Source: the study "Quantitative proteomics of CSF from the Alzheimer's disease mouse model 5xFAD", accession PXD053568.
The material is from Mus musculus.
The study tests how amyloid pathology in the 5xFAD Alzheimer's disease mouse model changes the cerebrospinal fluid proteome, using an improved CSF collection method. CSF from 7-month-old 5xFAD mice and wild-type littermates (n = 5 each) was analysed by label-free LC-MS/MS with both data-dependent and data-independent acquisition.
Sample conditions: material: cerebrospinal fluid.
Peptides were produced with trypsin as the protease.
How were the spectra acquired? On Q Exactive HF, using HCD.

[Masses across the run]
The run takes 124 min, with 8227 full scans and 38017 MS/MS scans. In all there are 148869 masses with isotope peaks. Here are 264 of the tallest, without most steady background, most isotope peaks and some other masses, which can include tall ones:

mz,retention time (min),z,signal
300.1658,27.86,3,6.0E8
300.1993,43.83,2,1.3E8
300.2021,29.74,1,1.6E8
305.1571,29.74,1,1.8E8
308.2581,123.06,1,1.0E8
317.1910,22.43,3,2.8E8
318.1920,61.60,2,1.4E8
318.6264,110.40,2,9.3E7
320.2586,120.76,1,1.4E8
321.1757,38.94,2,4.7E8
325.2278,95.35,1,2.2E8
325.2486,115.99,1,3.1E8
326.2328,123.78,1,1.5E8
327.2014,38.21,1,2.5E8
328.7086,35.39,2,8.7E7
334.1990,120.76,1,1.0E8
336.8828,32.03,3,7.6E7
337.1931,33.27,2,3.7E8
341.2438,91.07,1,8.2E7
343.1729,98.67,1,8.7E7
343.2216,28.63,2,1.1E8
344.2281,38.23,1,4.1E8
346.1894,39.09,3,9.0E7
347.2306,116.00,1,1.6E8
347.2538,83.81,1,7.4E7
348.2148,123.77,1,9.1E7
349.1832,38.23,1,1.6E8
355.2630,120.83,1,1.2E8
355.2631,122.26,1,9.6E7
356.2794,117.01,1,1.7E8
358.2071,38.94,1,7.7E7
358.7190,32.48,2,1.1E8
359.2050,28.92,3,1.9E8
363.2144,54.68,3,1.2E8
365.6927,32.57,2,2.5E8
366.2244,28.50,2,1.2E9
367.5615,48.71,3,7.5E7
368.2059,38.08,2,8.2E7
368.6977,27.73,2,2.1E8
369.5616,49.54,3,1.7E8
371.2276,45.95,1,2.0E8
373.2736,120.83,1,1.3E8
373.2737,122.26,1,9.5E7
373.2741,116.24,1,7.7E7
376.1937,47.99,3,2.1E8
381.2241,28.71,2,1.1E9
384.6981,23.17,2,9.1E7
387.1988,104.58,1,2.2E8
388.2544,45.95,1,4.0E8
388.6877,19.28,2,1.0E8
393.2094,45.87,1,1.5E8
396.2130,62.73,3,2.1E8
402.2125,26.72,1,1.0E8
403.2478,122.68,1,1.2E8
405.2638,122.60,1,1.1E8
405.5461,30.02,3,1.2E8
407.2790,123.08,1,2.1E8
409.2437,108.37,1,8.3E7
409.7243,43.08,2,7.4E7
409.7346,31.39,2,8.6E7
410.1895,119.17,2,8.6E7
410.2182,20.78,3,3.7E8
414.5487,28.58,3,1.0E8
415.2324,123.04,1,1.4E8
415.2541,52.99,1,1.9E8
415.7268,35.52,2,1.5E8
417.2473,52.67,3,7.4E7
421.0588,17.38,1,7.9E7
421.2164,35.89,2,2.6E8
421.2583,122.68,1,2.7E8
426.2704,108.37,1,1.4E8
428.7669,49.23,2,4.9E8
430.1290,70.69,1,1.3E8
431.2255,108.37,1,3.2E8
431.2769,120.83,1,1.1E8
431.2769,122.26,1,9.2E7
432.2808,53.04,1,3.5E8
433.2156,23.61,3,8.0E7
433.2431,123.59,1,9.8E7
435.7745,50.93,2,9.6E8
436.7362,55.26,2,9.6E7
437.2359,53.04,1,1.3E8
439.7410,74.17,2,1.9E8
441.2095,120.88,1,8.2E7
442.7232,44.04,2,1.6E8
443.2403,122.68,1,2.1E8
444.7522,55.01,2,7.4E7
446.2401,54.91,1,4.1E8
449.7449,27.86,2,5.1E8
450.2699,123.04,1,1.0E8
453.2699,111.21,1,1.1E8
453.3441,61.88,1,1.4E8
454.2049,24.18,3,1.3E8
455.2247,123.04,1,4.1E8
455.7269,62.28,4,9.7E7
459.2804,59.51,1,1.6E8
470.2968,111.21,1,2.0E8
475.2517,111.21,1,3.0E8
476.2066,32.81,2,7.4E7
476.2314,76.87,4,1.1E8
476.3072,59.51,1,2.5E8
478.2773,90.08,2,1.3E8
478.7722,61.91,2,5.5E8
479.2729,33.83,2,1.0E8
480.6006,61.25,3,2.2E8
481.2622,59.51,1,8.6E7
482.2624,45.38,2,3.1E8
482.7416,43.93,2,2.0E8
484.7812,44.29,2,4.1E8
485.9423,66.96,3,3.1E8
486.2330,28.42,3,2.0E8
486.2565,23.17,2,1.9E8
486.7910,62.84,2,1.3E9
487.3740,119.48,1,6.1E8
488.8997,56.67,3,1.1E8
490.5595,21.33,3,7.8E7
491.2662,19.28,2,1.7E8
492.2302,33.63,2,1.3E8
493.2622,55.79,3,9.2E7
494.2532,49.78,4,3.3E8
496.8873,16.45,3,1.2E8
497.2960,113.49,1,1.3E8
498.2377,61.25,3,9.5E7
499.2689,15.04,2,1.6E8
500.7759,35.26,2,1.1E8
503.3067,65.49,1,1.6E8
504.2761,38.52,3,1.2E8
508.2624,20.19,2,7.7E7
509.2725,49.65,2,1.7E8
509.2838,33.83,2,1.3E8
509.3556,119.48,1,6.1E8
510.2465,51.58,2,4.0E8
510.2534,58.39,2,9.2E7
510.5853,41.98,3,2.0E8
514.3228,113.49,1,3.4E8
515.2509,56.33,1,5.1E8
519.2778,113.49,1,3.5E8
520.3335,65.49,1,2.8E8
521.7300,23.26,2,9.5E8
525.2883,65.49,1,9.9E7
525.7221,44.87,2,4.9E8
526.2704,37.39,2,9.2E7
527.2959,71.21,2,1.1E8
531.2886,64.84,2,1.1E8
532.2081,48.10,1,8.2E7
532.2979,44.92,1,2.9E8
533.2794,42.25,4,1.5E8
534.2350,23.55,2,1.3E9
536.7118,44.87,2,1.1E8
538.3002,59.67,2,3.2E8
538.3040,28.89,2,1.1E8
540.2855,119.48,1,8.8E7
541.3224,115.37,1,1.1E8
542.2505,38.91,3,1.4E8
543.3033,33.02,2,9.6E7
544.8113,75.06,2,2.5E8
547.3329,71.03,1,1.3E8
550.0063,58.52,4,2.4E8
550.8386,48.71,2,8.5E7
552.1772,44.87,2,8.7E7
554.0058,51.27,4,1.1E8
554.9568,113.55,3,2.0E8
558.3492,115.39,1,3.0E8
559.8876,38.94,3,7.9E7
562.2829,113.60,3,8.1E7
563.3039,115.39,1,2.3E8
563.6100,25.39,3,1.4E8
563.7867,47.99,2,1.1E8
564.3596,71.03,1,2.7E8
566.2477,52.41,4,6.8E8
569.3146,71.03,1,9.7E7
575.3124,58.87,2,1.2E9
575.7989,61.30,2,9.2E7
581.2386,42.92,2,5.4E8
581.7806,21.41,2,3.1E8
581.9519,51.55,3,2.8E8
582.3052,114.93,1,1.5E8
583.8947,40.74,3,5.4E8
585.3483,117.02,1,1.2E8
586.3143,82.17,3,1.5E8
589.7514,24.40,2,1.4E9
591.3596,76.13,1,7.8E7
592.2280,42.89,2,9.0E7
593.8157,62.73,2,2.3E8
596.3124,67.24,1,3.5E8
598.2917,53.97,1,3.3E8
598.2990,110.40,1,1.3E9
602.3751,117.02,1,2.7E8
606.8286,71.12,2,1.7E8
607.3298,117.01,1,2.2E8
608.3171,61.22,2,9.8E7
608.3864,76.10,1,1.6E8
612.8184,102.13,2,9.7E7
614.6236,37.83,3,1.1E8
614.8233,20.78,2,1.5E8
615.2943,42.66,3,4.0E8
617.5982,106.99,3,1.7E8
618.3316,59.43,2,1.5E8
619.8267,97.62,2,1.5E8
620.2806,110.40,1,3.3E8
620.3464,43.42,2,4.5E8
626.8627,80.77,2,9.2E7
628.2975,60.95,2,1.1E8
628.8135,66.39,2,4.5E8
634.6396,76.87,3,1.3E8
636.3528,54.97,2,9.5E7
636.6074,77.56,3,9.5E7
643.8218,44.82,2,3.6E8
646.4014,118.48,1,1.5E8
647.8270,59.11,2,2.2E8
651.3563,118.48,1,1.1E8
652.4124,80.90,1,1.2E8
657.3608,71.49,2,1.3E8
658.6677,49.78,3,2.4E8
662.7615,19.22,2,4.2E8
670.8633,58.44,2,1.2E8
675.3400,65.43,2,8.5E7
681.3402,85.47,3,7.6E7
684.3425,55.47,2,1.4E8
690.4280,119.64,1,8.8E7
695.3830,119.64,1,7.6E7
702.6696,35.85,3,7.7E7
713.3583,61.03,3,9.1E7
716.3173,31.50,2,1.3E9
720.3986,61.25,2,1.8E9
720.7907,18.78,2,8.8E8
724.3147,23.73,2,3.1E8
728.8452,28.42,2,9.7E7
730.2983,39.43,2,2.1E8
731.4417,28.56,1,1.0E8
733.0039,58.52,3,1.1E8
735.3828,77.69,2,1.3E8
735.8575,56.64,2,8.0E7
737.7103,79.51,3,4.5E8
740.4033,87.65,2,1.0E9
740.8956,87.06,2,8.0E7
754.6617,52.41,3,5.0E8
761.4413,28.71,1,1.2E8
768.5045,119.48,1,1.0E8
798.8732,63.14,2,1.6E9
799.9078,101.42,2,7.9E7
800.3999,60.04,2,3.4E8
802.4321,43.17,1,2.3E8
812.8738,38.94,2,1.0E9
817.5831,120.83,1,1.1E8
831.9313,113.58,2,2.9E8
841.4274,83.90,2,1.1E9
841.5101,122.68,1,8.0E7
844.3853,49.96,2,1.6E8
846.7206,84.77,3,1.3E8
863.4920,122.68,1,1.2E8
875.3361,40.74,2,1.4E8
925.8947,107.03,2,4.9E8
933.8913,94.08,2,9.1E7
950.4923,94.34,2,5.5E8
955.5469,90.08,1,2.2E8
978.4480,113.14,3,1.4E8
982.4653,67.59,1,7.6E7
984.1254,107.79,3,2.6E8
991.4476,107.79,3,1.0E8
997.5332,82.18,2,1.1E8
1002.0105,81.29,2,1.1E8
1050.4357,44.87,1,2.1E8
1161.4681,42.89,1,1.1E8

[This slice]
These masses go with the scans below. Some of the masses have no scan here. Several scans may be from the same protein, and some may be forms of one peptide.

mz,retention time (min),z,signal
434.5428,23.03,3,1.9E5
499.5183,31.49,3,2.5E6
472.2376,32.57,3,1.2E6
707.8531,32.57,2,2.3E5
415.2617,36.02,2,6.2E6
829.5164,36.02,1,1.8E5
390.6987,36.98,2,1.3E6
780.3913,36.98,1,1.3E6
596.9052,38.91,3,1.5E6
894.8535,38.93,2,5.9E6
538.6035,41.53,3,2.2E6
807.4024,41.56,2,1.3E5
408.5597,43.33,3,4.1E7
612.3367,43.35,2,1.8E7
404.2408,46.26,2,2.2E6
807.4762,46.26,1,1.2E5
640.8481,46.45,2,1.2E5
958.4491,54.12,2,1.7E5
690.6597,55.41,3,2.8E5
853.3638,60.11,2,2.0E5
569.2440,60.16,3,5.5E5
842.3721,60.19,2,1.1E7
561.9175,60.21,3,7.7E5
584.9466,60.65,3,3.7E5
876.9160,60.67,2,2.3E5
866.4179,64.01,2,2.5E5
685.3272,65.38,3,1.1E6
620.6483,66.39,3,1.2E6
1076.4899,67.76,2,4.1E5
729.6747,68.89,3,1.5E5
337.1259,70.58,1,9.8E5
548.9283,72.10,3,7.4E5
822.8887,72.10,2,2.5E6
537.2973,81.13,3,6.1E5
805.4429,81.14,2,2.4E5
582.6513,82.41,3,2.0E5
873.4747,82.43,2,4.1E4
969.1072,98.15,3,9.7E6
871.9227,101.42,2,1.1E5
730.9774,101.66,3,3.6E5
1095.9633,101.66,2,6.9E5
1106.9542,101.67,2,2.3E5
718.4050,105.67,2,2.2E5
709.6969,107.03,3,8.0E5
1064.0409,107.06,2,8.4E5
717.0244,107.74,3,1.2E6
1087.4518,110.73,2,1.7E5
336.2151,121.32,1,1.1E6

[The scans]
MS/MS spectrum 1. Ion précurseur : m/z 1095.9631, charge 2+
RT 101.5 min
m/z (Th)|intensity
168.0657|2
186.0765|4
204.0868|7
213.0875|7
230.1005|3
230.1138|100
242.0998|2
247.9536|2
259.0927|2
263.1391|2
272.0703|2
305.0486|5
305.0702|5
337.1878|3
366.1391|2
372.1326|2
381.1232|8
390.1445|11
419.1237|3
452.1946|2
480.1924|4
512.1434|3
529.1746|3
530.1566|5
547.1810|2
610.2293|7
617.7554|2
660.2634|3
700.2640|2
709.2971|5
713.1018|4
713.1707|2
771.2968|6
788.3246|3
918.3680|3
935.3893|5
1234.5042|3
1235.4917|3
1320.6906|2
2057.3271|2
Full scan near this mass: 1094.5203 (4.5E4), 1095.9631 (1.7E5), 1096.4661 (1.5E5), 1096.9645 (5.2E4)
Ion assignments:
y2-NH3 213.09
y2 230.11
internal EE 259.09
internal VY 263.14
b2-NH3 272.07
y3-H2O 372.13
internal YGC[+57.0215] 381.12
y3 390.14
internal C[+57.0215]EE 419.12
internal VYGC[+57.0215] 480.19
b4-H2O 529.17
b4-NH3 530.16
b4 547.18
y5 610.23
b5 660.26
b6-NH3 700.26
y6 709.30
b7-NH3 771.30
b7 788.32
b8-NH3 918.37
b8 935.39
b11-H2O 1234.50
b11-NH3 1235.49
Best hit: QC[+57.0215]EELGAFTESMVVYGC[+57.0215]PN 90%

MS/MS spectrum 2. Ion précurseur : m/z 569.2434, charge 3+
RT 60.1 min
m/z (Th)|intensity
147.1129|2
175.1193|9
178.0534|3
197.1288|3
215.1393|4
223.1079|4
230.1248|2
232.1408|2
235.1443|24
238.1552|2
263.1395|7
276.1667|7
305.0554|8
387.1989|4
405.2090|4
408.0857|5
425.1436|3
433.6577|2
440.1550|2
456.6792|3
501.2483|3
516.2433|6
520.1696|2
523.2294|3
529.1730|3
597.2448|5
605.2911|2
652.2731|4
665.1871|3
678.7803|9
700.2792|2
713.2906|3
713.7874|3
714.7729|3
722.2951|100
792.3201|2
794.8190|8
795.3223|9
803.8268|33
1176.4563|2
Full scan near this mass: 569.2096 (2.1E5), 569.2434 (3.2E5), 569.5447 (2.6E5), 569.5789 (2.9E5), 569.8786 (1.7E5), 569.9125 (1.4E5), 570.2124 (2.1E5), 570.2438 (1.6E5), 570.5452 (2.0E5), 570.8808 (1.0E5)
Ion assignments:
y1 175.12
a2 235.14
b2 263.14
y2 276.17
y4 523.23
y9²⁺ 597.24
y5 652.27
y10²⁺ 678.78
y11-H2O²⁺ 713.29
y11-NH3²⁺ 713.79
y11²⁺ 722.30
y12-H2O²⁺ 794.82
y12-H2O²⁺+i 795.32
y12²⁺ 803.83
y9-NH3 1176.46
Best hit: VYSYYNLEESC[+57.0215]TR with a sodium ion in place of a proton (+21.982 Da) (unlocalised) 90%

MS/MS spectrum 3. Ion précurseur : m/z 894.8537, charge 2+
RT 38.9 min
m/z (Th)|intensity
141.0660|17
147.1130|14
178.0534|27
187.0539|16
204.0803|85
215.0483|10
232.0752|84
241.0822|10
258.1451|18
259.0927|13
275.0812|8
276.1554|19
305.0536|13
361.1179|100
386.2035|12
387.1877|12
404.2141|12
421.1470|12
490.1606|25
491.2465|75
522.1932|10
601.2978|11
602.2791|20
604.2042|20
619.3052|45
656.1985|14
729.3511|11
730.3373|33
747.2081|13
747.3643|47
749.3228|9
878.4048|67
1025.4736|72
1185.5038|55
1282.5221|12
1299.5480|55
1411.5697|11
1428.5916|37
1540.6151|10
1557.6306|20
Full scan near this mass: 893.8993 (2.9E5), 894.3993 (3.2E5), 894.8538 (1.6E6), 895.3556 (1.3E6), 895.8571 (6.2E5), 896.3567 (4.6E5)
Ion assignments:
y1 147.11
a2 204.08
b2 232.08
internal EE-H2O 241.08
y2-H2O 258.15
internal EE 259.09
internal NC[+57.0215] 275.08
y2 276.16
b3 361.12
y3-H2O 386.20
y3-NH3 387.19
y3 404.21
b4 490.16
y4 491.25
y5-H2O 601.30
y5-NH3 602.28
b5 604.20
y5 619.31
y6-H2O 729.35
y6-NH3 730.34
b6-NH3 747.21
y6 747.36
y7 878.40
y8 1025.47
y9 1185.50
y10-NH3 1282.52
y10 1299.55
y11-NH3 1411.57
y11 1428.59
y12-NH3 1540.62
y12 1557.63
Best hit: C[+57.0215]AEENC[+57.0215]FMQQSQEK 99%

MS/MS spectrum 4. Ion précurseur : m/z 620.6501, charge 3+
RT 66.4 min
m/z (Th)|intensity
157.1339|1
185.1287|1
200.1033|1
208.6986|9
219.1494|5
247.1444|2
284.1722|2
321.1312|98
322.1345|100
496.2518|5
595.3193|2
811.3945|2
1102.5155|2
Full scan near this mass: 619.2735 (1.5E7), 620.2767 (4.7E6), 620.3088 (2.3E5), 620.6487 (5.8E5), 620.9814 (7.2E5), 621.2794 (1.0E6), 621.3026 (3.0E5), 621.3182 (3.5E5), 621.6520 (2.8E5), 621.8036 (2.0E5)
Ion assignments:
y3²⁺ 200.10
a2 219.15
b2 247.14
y2 284.17
y4 496.25
y5 595.32
y7 811.39
y9 1102.52
Best hit: VFQALAQYQTDVPDHK 90%

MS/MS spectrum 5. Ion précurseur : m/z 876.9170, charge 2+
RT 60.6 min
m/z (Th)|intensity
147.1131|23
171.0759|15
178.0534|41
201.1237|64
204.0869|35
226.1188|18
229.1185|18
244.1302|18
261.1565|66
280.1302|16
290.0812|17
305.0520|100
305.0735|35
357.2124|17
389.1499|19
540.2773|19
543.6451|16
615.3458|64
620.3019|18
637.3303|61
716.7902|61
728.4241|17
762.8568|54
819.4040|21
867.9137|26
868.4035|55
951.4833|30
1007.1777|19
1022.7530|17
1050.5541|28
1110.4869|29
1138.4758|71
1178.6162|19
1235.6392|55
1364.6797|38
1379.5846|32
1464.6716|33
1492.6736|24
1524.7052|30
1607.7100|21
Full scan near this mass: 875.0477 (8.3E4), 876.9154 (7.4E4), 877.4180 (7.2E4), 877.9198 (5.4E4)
Ion assignments: -
Best hit: unknown

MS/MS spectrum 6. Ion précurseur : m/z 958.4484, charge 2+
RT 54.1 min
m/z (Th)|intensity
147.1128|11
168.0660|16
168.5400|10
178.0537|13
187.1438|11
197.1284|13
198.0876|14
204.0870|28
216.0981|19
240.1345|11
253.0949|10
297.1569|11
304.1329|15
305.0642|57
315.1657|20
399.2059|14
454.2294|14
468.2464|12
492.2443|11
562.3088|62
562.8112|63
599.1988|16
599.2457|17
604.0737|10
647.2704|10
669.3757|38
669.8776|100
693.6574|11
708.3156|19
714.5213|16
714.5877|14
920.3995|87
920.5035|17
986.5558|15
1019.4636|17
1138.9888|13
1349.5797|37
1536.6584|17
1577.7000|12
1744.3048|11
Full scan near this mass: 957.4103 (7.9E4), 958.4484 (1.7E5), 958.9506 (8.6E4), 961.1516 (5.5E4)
Ion assignments:
b2 197.13
internal PAA 240.13
b5 454.23
internal PAADL 468.25
y4 492.24
y6 708.32
y8 920.40
y9 1019.46
y12 1349.58
y14 1577.70
Best hit: VPAADLSDQVPDTDSETR 90%

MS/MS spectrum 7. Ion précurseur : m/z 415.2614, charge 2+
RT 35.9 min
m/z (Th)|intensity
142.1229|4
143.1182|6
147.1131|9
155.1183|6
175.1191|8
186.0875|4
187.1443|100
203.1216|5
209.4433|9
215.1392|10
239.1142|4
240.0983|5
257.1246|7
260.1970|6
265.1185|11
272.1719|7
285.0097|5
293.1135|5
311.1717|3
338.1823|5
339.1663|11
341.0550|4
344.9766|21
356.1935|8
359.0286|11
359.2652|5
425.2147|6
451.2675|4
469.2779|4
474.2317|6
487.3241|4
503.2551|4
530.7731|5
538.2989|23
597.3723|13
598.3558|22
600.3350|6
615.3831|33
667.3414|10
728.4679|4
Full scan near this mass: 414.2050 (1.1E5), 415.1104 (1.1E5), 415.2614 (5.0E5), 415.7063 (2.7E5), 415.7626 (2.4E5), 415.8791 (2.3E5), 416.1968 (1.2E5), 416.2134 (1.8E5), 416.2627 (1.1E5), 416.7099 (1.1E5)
Ion assignments:
y1 147.11
a2 187.14
b2 215.14
internal QQ 257.12
y2 260.20
internal QQV 356.19
y3 359.27
internal IQQV 469.28
y4 487.32
y5-NH3 598.36
y5 615.38
y6 728.47
Best hit: TIQQVIK 99%

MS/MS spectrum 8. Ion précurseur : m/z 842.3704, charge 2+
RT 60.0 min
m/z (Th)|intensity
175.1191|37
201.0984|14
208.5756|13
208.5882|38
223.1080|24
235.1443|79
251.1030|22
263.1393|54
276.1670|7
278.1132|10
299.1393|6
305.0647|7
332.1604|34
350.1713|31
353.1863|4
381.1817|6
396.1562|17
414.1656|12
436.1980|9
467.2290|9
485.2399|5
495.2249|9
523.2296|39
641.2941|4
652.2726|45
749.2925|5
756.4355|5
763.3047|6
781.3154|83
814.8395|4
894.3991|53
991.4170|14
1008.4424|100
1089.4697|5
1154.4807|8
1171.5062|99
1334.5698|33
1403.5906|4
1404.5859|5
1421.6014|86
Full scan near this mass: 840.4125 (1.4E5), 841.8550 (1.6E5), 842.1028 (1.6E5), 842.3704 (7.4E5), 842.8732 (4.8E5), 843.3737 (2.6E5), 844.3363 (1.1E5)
Compared with scan 2, the neutral mass is about 21.98 Da lighter. The peaks in common include scan 2's b2, y1, y2, y4 and y5.
Ion assignments:
y1 175.12
internal YS-CO 223.11
a2 235.14
internal YS 251.10
b2 263.14
y2 276.17
internal YN 278.11
b3-H2O 332.16
b3 350.17
internal YSY-H2O 396.16
internal YSY 414.17
y3 436.20
b4-H2O 495.22
y4 523.23
y5 652.27
y6-H2O 763.30
y6 781.32
y7 894.40
y8-NH3 991.42
y8 1008.44
y9-NH3 1154.48
y9 1171.51
y10 1334.57
y11-H2O 1403.59
y11-NH3 1404.59
y11 1421.60
Best hit: VYSYYNLEESC[+57.0215]TR 99%

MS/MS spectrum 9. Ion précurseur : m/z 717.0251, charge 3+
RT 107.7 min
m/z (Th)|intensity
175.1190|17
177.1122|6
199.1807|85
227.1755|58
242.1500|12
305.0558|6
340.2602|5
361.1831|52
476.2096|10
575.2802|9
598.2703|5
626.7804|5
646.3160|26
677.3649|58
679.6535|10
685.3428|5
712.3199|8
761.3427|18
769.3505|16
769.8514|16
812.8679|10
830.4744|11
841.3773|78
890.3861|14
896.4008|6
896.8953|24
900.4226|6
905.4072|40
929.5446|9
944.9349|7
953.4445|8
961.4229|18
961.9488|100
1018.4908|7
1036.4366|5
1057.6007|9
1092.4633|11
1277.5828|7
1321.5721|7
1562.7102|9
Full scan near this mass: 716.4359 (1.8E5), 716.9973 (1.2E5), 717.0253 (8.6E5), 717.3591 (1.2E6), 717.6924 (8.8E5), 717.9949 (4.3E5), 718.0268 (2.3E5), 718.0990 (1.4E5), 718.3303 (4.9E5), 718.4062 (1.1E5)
Ion assignments: -
Best hit: unknown

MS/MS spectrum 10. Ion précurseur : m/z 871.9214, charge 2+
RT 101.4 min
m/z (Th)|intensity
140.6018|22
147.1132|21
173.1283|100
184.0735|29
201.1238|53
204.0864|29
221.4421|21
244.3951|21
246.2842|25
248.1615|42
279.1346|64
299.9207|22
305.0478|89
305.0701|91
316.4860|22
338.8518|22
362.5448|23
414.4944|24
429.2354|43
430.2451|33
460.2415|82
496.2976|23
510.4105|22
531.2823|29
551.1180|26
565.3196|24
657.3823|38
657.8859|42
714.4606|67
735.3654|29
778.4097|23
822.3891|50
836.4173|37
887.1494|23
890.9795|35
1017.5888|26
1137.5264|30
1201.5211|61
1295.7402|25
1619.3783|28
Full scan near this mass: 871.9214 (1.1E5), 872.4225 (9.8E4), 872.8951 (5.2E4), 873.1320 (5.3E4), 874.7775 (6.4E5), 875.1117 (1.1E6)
Ion assignments:
y1 147.11
a2 173.13
b2 201.12
y2 248.16
b4 429.24
y4 460.24
y5 531.28
y7 735.37
y8 836.42
y11-CH4SO 1137.53
y11 1201.52
Best hit: SILDISM[+15.9949]MTGFAPDTK 55% or SILDISMM[+15.9949]TGFAPDTK 45%
Too few site-determining ions to place the modification firmly.

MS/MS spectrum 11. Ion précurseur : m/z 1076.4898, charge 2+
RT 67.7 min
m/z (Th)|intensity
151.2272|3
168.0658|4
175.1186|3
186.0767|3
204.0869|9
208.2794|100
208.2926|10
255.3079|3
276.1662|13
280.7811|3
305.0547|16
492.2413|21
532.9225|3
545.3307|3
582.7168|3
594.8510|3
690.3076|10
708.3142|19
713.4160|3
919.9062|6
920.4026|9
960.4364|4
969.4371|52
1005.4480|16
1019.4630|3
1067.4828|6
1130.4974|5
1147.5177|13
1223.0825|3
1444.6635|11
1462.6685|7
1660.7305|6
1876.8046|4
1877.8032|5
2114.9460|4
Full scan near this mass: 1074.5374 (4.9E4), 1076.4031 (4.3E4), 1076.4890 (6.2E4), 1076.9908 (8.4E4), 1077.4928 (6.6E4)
Ion assignments: -
Best hit: none found

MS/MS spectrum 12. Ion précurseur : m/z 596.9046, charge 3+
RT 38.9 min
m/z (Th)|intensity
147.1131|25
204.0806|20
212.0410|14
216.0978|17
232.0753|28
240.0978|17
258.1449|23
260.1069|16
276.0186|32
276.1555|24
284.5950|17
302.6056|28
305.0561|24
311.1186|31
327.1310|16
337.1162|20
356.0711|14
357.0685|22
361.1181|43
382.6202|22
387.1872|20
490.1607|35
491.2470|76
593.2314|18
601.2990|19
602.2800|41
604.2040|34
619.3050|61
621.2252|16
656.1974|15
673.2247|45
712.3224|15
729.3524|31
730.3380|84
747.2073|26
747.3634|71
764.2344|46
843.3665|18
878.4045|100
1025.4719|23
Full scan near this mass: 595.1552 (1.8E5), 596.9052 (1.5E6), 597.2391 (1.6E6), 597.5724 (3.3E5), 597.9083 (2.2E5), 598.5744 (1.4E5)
The same neutral mass as scan 3, in a different charge state and at about the same time. Shared peaks include that scan's b5, y1, y2, y4, y5, y6, y7 and y8.
Ion assignments:
y1 147.11
a2 204.08
internal QS 216.10
b2 232.08
y2-H2O 258.14
internal MQ 260.11
y2 276.16
b3 361.12
y3-NH3 387.19
b4 490.16
y4 491.25
y5-H2O 601.30
y5-NH3 602.28
b5 604.20
y5 619.31
y6-H2O 729.35
y6-NH3 730.34
b6-NH3 747.21
y6 747.36
b6 764.23
y7 878.40
y8 1025.47
Best hit: C[+57.0215]AEENC[+57.0215]FMQQSQEK 99%

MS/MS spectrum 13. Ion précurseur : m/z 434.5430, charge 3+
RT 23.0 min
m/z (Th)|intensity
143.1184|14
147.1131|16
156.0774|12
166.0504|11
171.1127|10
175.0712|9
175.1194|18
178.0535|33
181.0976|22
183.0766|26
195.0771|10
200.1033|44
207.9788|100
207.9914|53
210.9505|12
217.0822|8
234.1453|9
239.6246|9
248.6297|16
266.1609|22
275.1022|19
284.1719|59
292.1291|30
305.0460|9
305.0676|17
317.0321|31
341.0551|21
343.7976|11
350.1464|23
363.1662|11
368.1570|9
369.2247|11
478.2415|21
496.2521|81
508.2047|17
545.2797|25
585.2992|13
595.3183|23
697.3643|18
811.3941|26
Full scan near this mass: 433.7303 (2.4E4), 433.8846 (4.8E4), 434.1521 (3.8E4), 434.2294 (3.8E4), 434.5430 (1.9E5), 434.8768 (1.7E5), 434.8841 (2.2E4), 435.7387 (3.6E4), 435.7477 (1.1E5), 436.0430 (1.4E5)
Relative to scan 4, the neutral mass is about 558.32 Da lighter. Recurring here: scan 4's y2, y4, y5 and y7.
Ion assignments:
y1 147.11
b2-NH3 183.08
b2 200.10
y4-H2O²⁺ 239.62
y4²⁺ 248.63
y2-H2O 266.16
y2 284.17
internal PDH 350.15
b3 363.17
y4-H2O 478.24
y4 496.25
internal YQTD 508.20
y5 595.32
y7 811.39
Best hit: AQYQTDVPDHK 99%

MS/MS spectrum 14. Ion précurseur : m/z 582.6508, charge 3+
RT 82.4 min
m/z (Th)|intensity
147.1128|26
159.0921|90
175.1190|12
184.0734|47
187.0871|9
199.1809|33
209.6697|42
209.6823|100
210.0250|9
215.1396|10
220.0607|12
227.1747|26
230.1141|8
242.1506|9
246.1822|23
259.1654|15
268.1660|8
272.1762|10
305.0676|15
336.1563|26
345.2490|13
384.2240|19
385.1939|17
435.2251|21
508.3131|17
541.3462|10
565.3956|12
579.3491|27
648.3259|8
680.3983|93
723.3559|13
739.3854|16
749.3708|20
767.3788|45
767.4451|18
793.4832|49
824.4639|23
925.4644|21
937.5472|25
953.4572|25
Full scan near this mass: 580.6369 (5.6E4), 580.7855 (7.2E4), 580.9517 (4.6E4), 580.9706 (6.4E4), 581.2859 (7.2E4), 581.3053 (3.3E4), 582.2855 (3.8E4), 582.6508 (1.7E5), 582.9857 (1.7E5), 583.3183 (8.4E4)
Ion assignments:
y1 147.11
imm W 159.09
internal LT 215.14
y2 246.18
internal TAY 336.16
y3 345.25
b3 385.19
internal TAYV 435.23
y4 508.31
y5 579.35
b6-H2O 648.33
y6 680.40
a7 739.39
b7-H2O 749.37
b7 767.38
y7 793.48
a8 925.46
b8 953.46
Best hit: NNRPPSTWLTAYVVK 99%

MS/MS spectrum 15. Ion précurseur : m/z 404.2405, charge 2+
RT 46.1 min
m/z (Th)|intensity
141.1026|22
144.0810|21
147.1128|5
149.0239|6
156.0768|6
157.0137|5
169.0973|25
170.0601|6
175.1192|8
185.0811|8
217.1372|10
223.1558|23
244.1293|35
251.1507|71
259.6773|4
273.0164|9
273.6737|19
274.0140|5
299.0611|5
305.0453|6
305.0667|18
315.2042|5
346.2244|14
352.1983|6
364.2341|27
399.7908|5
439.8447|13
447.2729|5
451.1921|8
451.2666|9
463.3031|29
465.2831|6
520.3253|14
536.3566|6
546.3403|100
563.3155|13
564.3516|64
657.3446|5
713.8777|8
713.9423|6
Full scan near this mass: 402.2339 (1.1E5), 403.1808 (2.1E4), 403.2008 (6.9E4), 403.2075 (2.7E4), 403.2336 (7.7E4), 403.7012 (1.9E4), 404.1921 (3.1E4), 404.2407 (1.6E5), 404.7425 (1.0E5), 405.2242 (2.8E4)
Ion assignments:
internal PA-CO 141.10
internal PA 169.10
a2 223.16
y3 244.13
b2 251.15
b5-H2O²⁺ 273.67
b3-H2O 346.22
b3 364.23
b4 463.30
a5 536.36
b5-H2O 546.34
b5 564.35
Best hit: HLIVTPAG 95%

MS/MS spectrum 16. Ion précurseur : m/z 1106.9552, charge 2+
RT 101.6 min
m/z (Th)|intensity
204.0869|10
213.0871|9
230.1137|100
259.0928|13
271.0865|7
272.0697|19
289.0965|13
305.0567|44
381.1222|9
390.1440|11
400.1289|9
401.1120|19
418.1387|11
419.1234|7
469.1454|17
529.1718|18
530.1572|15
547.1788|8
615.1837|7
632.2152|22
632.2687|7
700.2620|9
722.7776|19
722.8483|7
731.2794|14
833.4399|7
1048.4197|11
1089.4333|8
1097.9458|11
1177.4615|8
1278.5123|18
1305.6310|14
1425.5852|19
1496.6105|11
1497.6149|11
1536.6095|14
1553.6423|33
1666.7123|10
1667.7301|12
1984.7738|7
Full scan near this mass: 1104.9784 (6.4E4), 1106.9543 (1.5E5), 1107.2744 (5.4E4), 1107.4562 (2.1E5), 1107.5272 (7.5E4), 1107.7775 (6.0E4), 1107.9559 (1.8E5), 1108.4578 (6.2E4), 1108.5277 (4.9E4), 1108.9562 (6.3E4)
Ion assignments: -
Best hit: no peptide assigned

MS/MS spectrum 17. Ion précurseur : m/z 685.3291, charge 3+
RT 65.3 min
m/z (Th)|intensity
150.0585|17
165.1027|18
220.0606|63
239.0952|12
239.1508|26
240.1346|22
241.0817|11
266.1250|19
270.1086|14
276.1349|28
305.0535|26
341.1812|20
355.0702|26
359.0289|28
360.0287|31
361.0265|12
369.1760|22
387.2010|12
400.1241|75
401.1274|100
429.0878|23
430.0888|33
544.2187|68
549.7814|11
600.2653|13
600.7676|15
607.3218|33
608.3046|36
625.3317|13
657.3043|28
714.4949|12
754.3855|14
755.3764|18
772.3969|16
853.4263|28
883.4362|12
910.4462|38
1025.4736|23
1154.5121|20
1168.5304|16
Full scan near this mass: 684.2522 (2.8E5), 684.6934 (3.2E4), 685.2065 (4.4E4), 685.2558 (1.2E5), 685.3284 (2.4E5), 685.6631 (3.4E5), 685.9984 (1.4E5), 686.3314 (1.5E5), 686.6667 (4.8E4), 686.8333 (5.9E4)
Ion assignments:
y1 150.06
b2-H2O 239.15
b2-NH3 240.13
internal PDG 270.11
internal KPD 341.18
internal PDGV 369.18
y4 544.22
b6-H2O 607.32
b6-NH3 608.30
b6 625.33
y5 657.30
b7-H2O 754.39
b7-NH3 755.38
b7 772.40
y7 853.43
b8-NH3 883.44
y8 910.45
y9 1025.47
y10 1154.51
Best hit: QKPDGVFQEDGPVIHQEM 99%

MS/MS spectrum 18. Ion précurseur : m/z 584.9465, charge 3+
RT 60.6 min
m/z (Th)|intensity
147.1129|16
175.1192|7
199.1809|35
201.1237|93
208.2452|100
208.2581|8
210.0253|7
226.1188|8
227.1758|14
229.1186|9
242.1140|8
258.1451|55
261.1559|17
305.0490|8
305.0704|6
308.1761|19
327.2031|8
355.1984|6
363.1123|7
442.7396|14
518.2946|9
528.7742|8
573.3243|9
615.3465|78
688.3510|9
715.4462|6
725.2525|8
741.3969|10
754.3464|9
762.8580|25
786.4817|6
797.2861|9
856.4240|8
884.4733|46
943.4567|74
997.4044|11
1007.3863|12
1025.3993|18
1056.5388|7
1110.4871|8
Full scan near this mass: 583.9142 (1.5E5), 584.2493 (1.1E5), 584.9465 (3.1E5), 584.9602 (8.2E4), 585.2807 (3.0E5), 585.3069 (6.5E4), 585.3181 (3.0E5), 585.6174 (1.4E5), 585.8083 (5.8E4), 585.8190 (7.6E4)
Ion assignments:
y1 147.11
a2 201.12
b2 229.12
internal PGS 242.11
internal GSI 258.15
y2 261.16
y6²⁺ 308.18
internal SLPG 355.20
y5 518.29
y6 615.35
b6 725.25
y14-NH3²⁺ 754.35
y14²⁺ 762.86
a9 997.40
b9-H2O 1007.39
b9 1025.40
Best hit: DIC[+57.0215]EGQVNSLPGSINK with a sodium ion in place of a proton (+21.982 Da) (unlocalised) 40%

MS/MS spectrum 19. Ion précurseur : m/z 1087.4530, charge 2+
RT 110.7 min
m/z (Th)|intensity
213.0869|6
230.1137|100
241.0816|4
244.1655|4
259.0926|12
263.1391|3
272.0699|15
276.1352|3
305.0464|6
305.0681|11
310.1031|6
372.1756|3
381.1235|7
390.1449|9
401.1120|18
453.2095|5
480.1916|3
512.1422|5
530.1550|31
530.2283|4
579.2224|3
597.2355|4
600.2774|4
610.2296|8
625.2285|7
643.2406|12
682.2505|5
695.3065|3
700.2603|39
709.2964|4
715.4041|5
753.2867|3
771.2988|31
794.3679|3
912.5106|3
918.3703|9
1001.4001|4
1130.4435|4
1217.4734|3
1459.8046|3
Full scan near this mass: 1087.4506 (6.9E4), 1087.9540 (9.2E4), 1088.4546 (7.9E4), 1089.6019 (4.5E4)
Relative to scan 1, the neutral mass is about 17.02 Da lighter. Recurring here: scan 1's y2, y3, y5 and y6. Shifted by that mass: that scan's b4 to 530.16, b5 to 643.24, b7 to 771.30, b8 to 918.37.
Ion assignments:
y2-NH3 213.09
y2 230.11
internal EE-H2O 241.08
internal EE 259.09
internal VY 263.14
b2 272.07
internal GAF 276.14
internal EEL 372.18
internal YGC[+57.0215] 381.12
y3 390.14
b3 401.11
internal VYGC[+57.0215] 480.19
b4-H2O 512.14
b4 530.16
y5 610.23
b5-H2O 625.23
b5 643.24
b6-H2O 682.25
b6 700.26
y6 709.30
b7-H2O 753.29
b7 771.30
b8 918.37
b9-H2O 1001.40
b10-H2O 1130.44
b11-H2O 1217.47
Best hit: [-17.0265]-QC[+57.0215]EELGAFTESMVVYGC[+57.0215]PN 99%

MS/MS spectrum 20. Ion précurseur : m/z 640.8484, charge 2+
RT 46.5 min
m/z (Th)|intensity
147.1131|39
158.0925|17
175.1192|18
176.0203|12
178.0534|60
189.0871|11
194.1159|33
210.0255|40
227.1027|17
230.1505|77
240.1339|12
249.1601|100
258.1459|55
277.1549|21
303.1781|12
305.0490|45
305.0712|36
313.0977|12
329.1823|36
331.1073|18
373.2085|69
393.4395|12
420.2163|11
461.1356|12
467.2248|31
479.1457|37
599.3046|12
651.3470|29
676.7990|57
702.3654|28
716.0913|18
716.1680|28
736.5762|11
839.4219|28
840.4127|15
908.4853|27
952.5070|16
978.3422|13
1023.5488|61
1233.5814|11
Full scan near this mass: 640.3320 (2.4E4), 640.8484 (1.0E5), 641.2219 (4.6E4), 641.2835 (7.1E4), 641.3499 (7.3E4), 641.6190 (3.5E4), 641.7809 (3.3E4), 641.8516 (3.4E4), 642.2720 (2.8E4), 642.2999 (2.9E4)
Ion assignments:
y1 147.11
a2 230.15
b2-H2O 240.13
b2 258.15
b3 329.18
y3 373.21
y7²⁺ 420.22
internal HTLD 467.22
y6 702.37
y7 839.42
b8 908.49
y8 952.51
y9 1023.55
Best hit: [+57.0215]-TVAIHTLDPEK 65%

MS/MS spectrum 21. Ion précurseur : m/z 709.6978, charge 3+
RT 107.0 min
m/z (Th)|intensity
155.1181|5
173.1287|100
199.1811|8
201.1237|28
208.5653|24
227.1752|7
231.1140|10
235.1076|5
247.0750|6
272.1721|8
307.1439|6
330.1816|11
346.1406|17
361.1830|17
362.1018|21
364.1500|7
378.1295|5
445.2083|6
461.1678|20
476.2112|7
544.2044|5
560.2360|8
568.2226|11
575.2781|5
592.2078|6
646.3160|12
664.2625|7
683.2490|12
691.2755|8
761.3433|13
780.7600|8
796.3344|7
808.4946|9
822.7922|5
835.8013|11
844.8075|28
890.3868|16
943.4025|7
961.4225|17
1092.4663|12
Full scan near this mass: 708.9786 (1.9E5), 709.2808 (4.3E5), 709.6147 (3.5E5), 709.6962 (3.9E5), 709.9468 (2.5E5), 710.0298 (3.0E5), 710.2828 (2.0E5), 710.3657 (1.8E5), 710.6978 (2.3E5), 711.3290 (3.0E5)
Ion assignments:
a2 199.18
b2 227.18
y3 361.18
y4 476.21
y5 575.28
y6 646.32
y7 761.34
b8 808.49
y8 890.39
y9 961.42
y10 1092.47
Best hit: IILQGSPVVQMAEDAVDGER 99%

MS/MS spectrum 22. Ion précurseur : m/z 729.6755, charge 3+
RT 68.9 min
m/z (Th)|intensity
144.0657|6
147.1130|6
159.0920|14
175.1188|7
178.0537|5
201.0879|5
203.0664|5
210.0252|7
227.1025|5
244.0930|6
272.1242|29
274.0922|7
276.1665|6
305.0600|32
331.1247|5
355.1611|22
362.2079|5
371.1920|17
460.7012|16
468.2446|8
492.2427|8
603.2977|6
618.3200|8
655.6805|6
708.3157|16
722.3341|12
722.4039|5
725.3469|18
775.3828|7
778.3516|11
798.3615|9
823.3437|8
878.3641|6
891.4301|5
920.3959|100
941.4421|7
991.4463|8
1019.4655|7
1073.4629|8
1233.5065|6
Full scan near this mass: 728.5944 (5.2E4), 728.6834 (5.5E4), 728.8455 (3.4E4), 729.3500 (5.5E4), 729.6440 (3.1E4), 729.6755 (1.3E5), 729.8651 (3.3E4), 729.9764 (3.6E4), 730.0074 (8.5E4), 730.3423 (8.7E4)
Relative to scan 6, this peptide measures about 271.12 Da heavier. The peaks in common include that scan's y4, y6, y8 and y9. Shifted by that mass: that scan's b2 to 468.24 (b4 here), b5 to 725.35 (b7 here).
Ion assignments:
y1 175.12
internal SD 203.07
internal DQ 244.09
b2 272.12
y2 276.17
internal SDQ 331.12
internal PAAD 355.16
b3 371.19
y8²⁺ 460.70
b4 468.24
y4 492.24
y6 708.32
b7 725.35
y7 823.34
y8 920.40
y9 1019.47
Best hit: [+57.0215]-VDVPAADLSDQVPDTDSETR 70%

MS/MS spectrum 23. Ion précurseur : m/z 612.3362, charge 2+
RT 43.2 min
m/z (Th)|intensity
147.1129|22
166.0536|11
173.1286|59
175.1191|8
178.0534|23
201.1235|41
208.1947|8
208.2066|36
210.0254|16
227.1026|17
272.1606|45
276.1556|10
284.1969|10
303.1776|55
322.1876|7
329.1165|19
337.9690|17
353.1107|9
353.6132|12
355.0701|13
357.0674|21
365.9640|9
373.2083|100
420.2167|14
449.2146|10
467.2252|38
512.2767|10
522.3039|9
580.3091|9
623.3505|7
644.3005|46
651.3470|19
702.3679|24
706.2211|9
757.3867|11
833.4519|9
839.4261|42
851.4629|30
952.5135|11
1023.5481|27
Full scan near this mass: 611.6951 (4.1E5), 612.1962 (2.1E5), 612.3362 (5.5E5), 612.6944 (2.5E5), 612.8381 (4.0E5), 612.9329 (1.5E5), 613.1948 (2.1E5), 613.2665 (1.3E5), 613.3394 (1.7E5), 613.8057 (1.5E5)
Ion assignments:
y1 147.11
a2 173.13
b2 201.12
internal PE 227.10
b3 272.16
y2 276.16
internal VAI 284.20
b6-H2O²⁺ 303.18
internal AIH 322.19
y3 373.21
y7²⁺ 420.22
internal HTLD 467.23
y9²⁺ 512.28
b5 522.30
b6 623.35
y6 702.37
b8-H2O 833.45
y7 839.43
b8 851.46
y8 952.51
y9 1023.55
Best hit: TVAIHTLDPEK 99%

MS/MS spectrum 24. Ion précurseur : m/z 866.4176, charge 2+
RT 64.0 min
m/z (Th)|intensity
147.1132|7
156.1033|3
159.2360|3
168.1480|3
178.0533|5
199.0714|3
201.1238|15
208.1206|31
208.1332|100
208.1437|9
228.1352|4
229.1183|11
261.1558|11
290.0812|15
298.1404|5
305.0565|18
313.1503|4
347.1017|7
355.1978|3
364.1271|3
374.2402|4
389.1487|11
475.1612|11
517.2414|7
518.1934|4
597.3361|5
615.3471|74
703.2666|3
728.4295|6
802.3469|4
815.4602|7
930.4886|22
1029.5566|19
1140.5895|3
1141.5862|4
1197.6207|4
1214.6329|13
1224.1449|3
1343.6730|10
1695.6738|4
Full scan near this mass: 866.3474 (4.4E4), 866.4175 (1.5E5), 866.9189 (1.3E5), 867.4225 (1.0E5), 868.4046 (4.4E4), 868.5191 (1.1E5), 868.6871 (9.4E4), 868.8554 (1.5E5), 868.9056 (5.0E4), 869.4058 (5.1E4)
Ion assignments:
y1 147.11
a2 201.12
internal QV 228.14
b2 229.12
y2 261.16
internal C[+57.0215]E 290.08
internal C[+57.0215]EG 347.10
internal SLPG 355.20
y3 374.24
b3 389.15
internal C[+57.0215]EGQ 475.16
b4 518.19
y6-H2O 597.34
y6 615.35
b6 703.27
y7 728.43
b7 802.35
y8 815.46
y9 930.49
y10 1029.56
y11-NH3 1140.59
y11-NH3+i 1141.59
y12-NH3 1197.62
y12 1214.63
y13 1343.67
Best hit: DIC[+57.0215]EGQVN[+0.9840]SLPGSINK 99%

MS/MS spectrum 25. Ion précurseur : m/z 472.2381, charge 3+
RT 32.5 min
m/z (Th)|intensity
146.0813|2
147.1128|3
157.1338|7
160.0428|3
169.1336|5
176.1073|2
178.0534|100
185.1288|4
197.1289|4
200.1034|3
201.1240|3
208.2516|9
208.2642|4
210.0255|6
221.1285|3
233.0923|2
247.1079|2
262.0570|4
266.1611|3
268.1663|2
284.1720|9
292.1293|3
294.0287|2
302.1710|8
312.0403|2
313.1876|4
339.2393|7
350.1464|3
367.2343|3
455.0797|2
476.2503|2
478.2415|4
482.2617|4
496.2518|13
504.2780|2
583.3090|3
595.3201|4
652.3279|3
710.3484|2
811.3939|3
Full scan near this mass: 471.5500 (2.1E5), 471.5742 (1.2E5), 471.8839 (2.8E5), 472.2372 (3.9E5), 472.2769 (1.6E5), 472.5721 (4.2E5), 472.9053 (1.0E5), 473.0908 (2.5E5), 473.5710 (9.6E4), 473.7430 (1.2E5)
Against scan 13, the neutral mass is about 113.09 Da heavier. Recurring here: scan 13's y1, y2, y4, y5 and y7. Shifted by that mass: scan 13's b2 to 313.19 (b3 here), b3 to 476.25 (b4 here).
Ion assignments:
y1 147.11
a2 157.13
b2 185.13
y3²⁺ 200.10
y2-H2O 266.16
y2 284.17
b3 313.19
internal PDH 350.15
b4 476.25
y4-H2O 478.24
y4 496.25
y5 595.32
y6 710.35
y7 811.39
Best hit: LAQYQTDVPDHK 99%

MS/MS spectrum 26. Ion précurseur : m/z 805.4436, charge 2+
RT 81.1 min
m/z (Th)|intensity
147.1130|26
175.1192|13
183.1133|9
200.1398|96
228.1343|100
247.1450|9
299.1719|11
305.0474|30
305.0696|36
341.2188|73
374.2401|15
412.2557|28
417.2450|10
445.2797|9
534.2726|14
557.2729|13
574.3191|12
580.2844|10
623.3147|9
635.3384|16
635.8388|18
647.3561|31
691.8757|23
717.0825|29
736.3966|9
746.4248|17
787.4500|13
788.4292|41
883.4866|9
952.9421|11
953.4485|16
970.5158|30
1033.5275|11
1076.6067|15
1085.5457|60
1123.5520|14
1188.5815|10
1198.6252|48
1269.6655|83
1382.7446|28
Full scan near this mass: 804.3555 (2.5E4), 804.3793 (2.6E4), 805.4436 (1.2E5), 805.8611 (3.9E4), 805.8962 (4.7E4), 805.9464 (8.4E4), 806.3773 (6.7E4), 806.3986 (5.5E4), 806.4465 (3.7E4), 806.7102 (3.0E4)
Ion assignments:
y1 147.11
a2 200.14
b2 228.13
b3 341.22
y4 374.24
b4 412.26
y5 534.27
y12²⁺ 635.34
y12²⁺+i 635.84
y6 647.36
y13²⁺ 691.88
y7 746.42
y8 883.49
y9 970.52
b10 1076.61
y10 1085.55
y11 1198.63
y12 1269.67
y13 1382.74
Best hit: NLIAIDSHVLC[+57.0215]GAVK 99%

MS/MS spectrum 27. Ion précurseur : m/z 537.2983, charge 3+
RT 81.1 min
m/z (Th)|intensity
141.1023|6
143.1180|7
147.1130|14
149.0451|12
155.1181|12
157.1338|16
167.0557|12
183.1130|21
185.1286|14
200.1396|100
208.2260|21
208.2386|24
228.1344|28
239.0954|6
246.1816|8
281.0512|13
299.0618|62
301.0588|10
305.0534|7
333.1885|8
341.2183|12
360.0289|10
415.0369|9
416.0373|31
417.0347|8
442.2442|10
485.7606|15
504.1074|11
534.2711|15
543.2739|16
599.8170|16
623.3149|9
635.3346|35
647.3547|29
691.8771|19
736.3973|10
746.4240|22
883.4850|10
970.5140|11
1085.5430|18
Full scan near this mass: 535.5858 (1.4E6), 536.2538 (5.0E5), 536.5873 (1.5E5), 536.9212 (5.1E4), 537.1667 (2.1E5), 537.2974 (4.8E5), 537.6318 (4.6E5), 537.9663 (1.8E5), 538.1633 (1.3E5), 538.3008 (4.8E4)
Same neutral mass as scan 26, in a different charge state and at about the same time. The peaks in common include that scan's y5, y6, y7, y8, y9, y10, y12²⁺ and y13²⁺.
Ion assignments:
y1 147.11
internal IA-CO 157.13
internal IA 185.13
a2 200.14
b2 228.13
y2 246.18
b3 341.22
y8²⁺ 442.24
y9²⁺ 485.76
y5 534.27
y10²⁺ 543.27
y11²⁺ 599.82
y12²⁺ 635.33
y6 647.35
y13²⁺ 691.88
y7 746.42
y8 883.49
y9 970.51
y10 1085.54
Best hit: NLIAIDSHVLC[+57.0215]GAVK 99%

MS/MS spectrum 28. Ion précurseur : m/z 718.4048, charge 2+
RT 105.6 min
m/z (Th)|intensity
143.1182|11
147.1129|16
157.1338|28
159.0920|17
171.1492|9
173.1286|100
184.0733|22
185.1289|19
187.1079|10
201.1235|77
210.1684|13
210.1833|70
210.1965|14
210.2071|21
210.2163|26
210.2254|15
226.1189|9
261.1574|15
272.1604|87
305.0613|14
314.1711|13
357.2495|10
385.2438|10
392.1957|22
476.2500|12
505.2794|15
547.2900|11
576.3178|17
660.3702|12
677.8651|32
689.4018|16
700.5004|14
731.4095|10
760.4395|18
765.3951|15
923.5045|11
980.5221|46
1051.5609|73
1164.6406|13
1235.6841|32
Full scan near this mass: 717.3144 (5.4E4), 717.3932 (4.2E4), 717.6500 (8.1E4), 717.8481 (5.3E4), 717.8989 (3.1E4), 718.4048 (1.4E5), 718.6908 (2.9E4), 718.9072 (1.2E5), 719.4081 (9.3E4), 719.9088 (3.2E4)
Ion assignments:
y1 147.11
internal AI-CO 157.13
a2 173.13
internal AI 185.13
b2 201.12
y2 261.16
b3 272.16
a4 357.25
b4 385.24
y3 392.20
y4 505.28
y5 576.32
y6 689.40
y7 760.44
y8 923.50
y9 980.52
y10 1051.56
y11 1164.64
y12 1235.68
Best hit: TVAIAGYALALMNK 99%

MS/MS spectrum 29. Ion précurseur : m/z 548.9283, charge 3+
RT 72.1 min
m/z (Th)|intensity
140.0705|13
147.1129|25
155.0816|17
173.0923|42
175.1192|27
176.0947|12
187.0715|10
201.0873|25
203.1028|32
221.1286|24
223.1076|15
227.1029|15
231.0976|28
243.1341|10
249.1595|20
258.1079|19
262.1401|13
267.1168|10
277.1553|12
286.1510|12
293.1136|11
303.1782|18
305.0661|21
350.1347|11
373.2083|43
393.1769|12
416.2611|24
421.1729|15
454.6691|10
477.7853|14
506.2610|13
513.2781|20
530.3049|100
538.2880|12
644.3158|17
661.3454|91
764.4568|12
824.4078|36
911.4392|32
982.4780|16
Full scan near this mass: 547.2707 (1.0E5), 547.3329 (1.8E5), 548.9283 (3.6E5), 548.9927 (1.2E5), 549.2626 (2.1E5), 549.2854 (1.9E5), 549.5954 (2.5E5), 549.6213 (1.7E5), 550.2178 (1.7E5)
Ion assignments:
internal EA-CO 173.09
y1 175.12
internal GE 187.07
internal EA 201.09
internal IE 243.13
internal YI-CO 249.16
b3 258.11
internal YI 277.16
y2-NH3 286.15
internal EY 293.11
y2 303.18
internal GEY 350.13
a4 393.18
y3 416.26
b4 421.17
y4-NH3 513.28
y4 530.30
y5-NH3 644.32
y5 661.35
y6 824.41
y7 911.44
y8 982.48
Best hit: AGEYIEASYMNLQR 99%

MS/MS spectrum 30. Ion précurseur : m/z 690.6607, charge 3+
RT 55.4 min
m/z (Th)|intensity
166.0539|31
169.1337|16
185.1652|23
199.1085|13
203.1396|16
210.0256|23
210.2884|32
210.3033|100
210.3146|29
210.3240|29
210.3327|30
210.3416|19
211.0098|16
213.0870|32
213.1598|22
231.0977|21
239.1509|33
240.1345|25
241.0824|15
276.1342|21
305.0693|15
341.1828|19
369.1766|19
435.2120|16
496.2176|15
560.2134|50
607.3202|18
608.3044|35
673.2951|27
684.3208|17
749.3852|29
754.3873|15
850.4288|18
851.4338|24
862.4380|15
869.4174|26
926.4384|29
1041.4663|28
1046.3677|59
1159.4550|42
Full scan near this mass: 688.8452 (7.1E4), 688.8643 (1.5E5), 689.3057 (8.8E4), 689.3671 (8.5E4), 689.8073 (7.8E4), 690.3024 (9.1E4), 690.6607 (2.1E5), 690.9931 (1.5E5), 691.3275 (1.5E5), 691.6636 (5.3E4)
Compared with scan 17, this peptide measures about 15.99 Da heavier. Shifted by that mass: that scan's y1 to 166.05, y4 to 560.21, y5 to 673.30, y7 to 869.42, y8 to 926.44.
Ion assignments:
y1 166.05
y2-CH4SO 231.10
b2-H2O 239.15
b2-NH3 240.13
internal KPD 341.18
internal PDGV 369.18
y7²⁺ 435.21
y4-CH4SO 496.22
y4 560.21
b6-H2O 607.32
b6-NH3 608.30
y5 673.30
b7-H2O 754.39
y8-CH4SO 862.44
y7 869.42
y8 926.44
y9 1041.47
Best hit: QKPDGVFQEDGPVIHQEM[+15.9949] 85%

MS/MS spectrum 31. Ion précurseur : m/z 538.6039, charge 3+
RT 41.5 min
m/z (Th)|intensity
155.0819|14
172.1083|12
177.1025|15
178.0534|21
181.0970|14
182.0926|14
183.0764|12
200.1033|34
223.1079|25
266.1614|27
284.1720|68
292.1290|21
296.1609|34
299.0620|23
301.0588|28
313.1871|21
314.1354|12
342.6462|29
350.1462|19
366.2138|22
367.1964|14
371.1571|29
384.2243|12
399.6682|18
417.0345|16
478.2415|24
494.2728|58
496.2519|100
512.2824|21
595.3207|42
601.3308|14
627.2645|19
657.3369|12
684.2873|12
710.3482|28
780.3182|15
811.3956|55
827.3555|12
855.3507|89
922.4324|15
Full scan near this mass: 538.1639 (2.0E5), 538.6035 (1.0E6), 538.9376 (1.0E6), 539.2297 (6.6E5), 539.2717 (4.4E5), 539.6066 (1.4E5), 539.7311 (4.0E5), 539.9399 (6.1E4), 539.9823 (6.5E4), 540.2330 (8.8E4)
Relative to scan 25, this peptide measures about 199.10 Da heavier. Recurring here: scan 25's y2, y4, y5, y6 and y7. Shifted by that mass: that scan's b2 to 384.22 (b4 here), b3 to 512.28 (b5 here).
Ion assignments:
a2 172.11
b2-H2O 182.09
b2-NH3 183.08
b2 200.10
y2-H2O 266.16
y2 284.17
internal QY 292.13
b3-NH3 296.16
b3 313.19
internal PDH 350.15
b4-H2O 366.21
b4-NH3 367.20
b4 384.22
y4-H2O 478.24
b5-H2O 494.27
y4 496.25
b5 512.28
y5 595.32
b6-H2O 657.34
y6 710.35
y7 811.40
y8-NH3 922.43
Best hit: QALAQYQTDVPDHK 99%

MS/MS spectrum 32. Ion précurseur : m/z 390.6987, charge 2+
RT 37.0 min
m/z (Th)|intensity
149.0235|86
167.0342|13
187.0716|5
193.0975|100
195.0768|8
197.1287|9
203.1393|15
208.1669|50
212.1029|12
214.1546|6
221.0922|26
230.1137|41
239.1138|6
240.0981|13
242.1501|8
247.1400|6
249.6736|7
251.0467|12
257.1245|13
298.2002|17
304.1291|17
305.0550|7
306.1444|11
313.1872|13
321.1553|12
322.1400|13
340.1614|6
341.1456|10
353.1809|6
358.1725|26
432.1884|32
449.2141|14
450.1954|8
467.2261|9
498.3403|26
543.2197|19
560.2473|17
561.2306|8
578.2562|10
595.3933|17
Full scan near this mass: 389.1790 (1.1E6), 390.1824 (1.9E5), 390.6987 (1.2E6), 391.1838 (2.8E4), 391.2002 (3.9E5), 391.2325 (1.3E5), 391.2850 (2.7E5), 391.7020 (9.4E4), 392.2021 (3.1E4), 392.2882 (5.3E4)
Ion assignments:
a2 193.10
y2 203.14
b2 221.09
b3-H2O 304.13
y3-H2O 313.19
b3 322.14
internal TQQ-H2O 340.16
internal TQQ 358.17
b4-H2O 432.19
b4 450.20
b5-H2O 560.25
b5-NH3 561.23
b5 578.26
Best hit: GYTQQLA 90%

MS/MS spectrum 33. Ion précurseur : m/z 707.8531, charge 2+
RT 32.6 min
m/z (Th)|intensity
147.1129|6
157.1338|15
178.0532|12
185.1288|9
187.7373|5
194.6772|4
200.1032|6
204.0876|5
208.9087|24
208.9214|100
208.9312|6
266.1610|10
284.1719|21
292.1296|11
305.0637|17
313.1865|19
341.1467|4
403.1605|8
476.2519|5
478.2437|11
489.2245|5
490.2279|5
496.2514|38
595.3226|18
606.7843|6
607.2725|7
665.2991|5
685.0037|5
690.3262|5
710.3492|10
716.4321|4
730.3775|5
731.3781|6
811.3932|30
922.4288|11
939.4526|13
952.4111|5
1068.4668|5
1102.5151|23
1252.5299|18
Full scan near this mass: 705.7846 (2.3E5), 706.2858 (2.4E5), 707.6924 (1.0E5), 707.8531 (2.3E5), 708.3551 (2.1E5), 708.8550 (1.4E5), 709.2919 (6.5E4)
Same neutral mass as scan 25, at another charge and at about the same time. Shared peaks include scan 25's b3, b4, y1, y2, y4, y5, y6 and y7.
Ion assignments:
y1 147.11
a2 157.13
b2 185.13
internal AQ 200.10
y2-H2O 266.16
y2 284.17
internal QY 292.13
b3 313.19
b4 476.25
y4-H2O 478.24
y4 496.25
y5 595.32
y10-H2O²⁺ 606.78
y10-NH3²⁺ 607.27
y6 710.35
y7 811.39
y8-NH3 922.43
y8 939.45
y9 1102.52
Best hit: LAQYQTDVPDHK 99%

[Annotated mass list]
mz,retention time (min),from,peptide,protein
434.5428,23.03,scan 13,AQYQTDVPDHK,C3
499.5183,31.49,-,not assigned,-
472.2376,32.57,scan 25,LAQYQTDVPDHK,C3
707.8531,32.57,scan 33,LAQYQTDVPDHK,C3
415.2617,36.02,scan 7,TIQQVIK,C3
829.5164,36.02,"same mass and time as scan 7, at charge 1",TIQQVIK,C3
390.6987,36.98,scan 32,GYTQQLA,C3
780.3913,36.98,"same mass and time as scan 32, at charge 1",GYTQQLA,C3
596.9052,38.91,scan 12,C[+57.0215]AEENC[+57.0215]FMQQSQEK,C3
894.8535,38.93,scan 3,C[+57.0215]AEENC[+57.0215]FMQQSQEK,C3
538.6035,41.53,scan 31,QALAQYQTDVPDHK,C3
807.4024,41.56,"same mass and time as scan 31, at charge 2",QALAQYQTDVPDHK,C3
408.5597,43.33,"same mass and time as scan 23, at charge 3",TVAIHTLDPEK,C3
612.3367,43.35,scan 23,TVAIHTLDPEK,C3
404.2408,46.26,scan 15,HLIVTPAG,C3
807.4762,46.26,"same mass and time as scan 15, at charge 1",HLIVTPAG,C3
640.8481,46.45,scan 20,[+57.0215]-TVAIHTLDPEK (uncertain),"C3, if the peptide is right"
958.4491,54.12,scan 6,VPAADLSDQVPDTDSETR,C3
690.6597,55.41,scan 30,QKPDGVFQEDGPVIHQEM[+15.9949],C3
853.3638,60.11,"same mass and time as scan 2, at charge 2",VYSYYNLEESC[+57.0215]TR with a sodium ion in place of a proton (+21.982 Da) (unlocalised),C3
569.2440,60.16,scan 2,"VYSYYNLEESC[+57.0215]TR and a sodium ion in place of a proton (+21.982 Da), position not fixed by the fragments",C3
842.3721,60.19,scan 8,VYSYYNLEESC[+57.0215]TR,C3
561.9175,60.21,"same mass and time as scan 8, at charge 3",VYSYYNLEESC[+57.0215]TR,C3
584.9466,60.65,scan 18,"DIC[+57.0215]EGQVNSLPGSINK and a sodium ion in place of a proton (+21.982 Da), position not fixed by the fragments (only a guess)","C3, if the peptide is right"
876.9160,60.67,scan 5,not assigned,-
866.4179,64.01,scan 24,DIC[+57.0215]EGQVN[+0.9840]SLPGSINK,C3
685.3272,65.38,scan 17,QKPDGVFQEDGPVIHQEM,C3
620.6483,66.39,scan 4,VFQALAQYQTDVPDHK,C3
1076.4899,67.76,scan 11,not assigned,-
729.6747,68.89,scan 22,[+57.0215]-VDVPAADLSDQVPDTDSETR (uncertain),"C3, if the peptide is right"
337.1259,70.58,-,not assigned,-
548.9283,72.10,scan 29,AGEYIEASYMNLQR,C3
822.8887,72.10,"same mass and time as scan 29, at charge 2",AGEYIEASYMNLQR,C3
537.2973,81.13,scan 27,NLIAIDSHVLC[+57.0215]GAVK,C3
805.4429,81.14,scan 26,NLIAIDSHVLC[+57.0215]GAVK,C3
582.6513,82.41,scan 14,NNRPPSTWLTAYVVK,C3
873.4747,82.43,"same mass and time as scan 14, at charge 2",NNRPPSTWLTAYVVK,C3
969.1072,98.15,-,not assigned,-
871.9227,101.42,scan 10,SILDISM[+15.9949]MTGFAPDTK (site uncertain),C3
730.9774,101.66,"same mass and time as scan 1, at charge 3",QC[+57.0215]EELGAFTESMVVYGC[+57.0215]PN,C3
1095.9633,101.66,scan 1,QC[+57.0215]EELGAFTESMVVYGC[+57.0215]PN,C3
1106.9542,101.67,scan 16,not assigned,-
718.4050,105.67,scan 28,TVAIAGYALALMNK,C3
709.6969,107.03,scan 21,IILQGSPVVQMAEDAVDGER,C3
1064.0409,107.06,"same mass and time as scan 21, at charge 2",IILQGSPVVQMAEDAVDGER,C3
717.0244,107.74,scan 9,not assigned,-
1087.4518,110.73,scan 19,[-17.0265]-QC[+57.0215]EELGAFTESMVVYGC[+57.0215]PN,C3
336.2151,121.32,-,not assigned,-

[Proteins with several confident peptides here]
- Scans 1, 2, 3, 4, 6, 7, 8, 10, 12, 13, 14, 15, 17, 19, 21, 23, 24, 25, 26, 27, 28, 29, 30, 31, 32 and 33: 20 peptides of Complement C3 (C3, P01027). These scans cover residues 941-951, 962-999, 1002-1009, 1052-1058, 1070-1084, 1091-1105, 1112-1129, 1156-1185, 1188-1201, 1275-1290, 1401-1416, 1479-1491, 1513-1526, 1564-1570 and 1645-1663 of its 1663 residues. Scans 18, 20 and 22 may belong here too.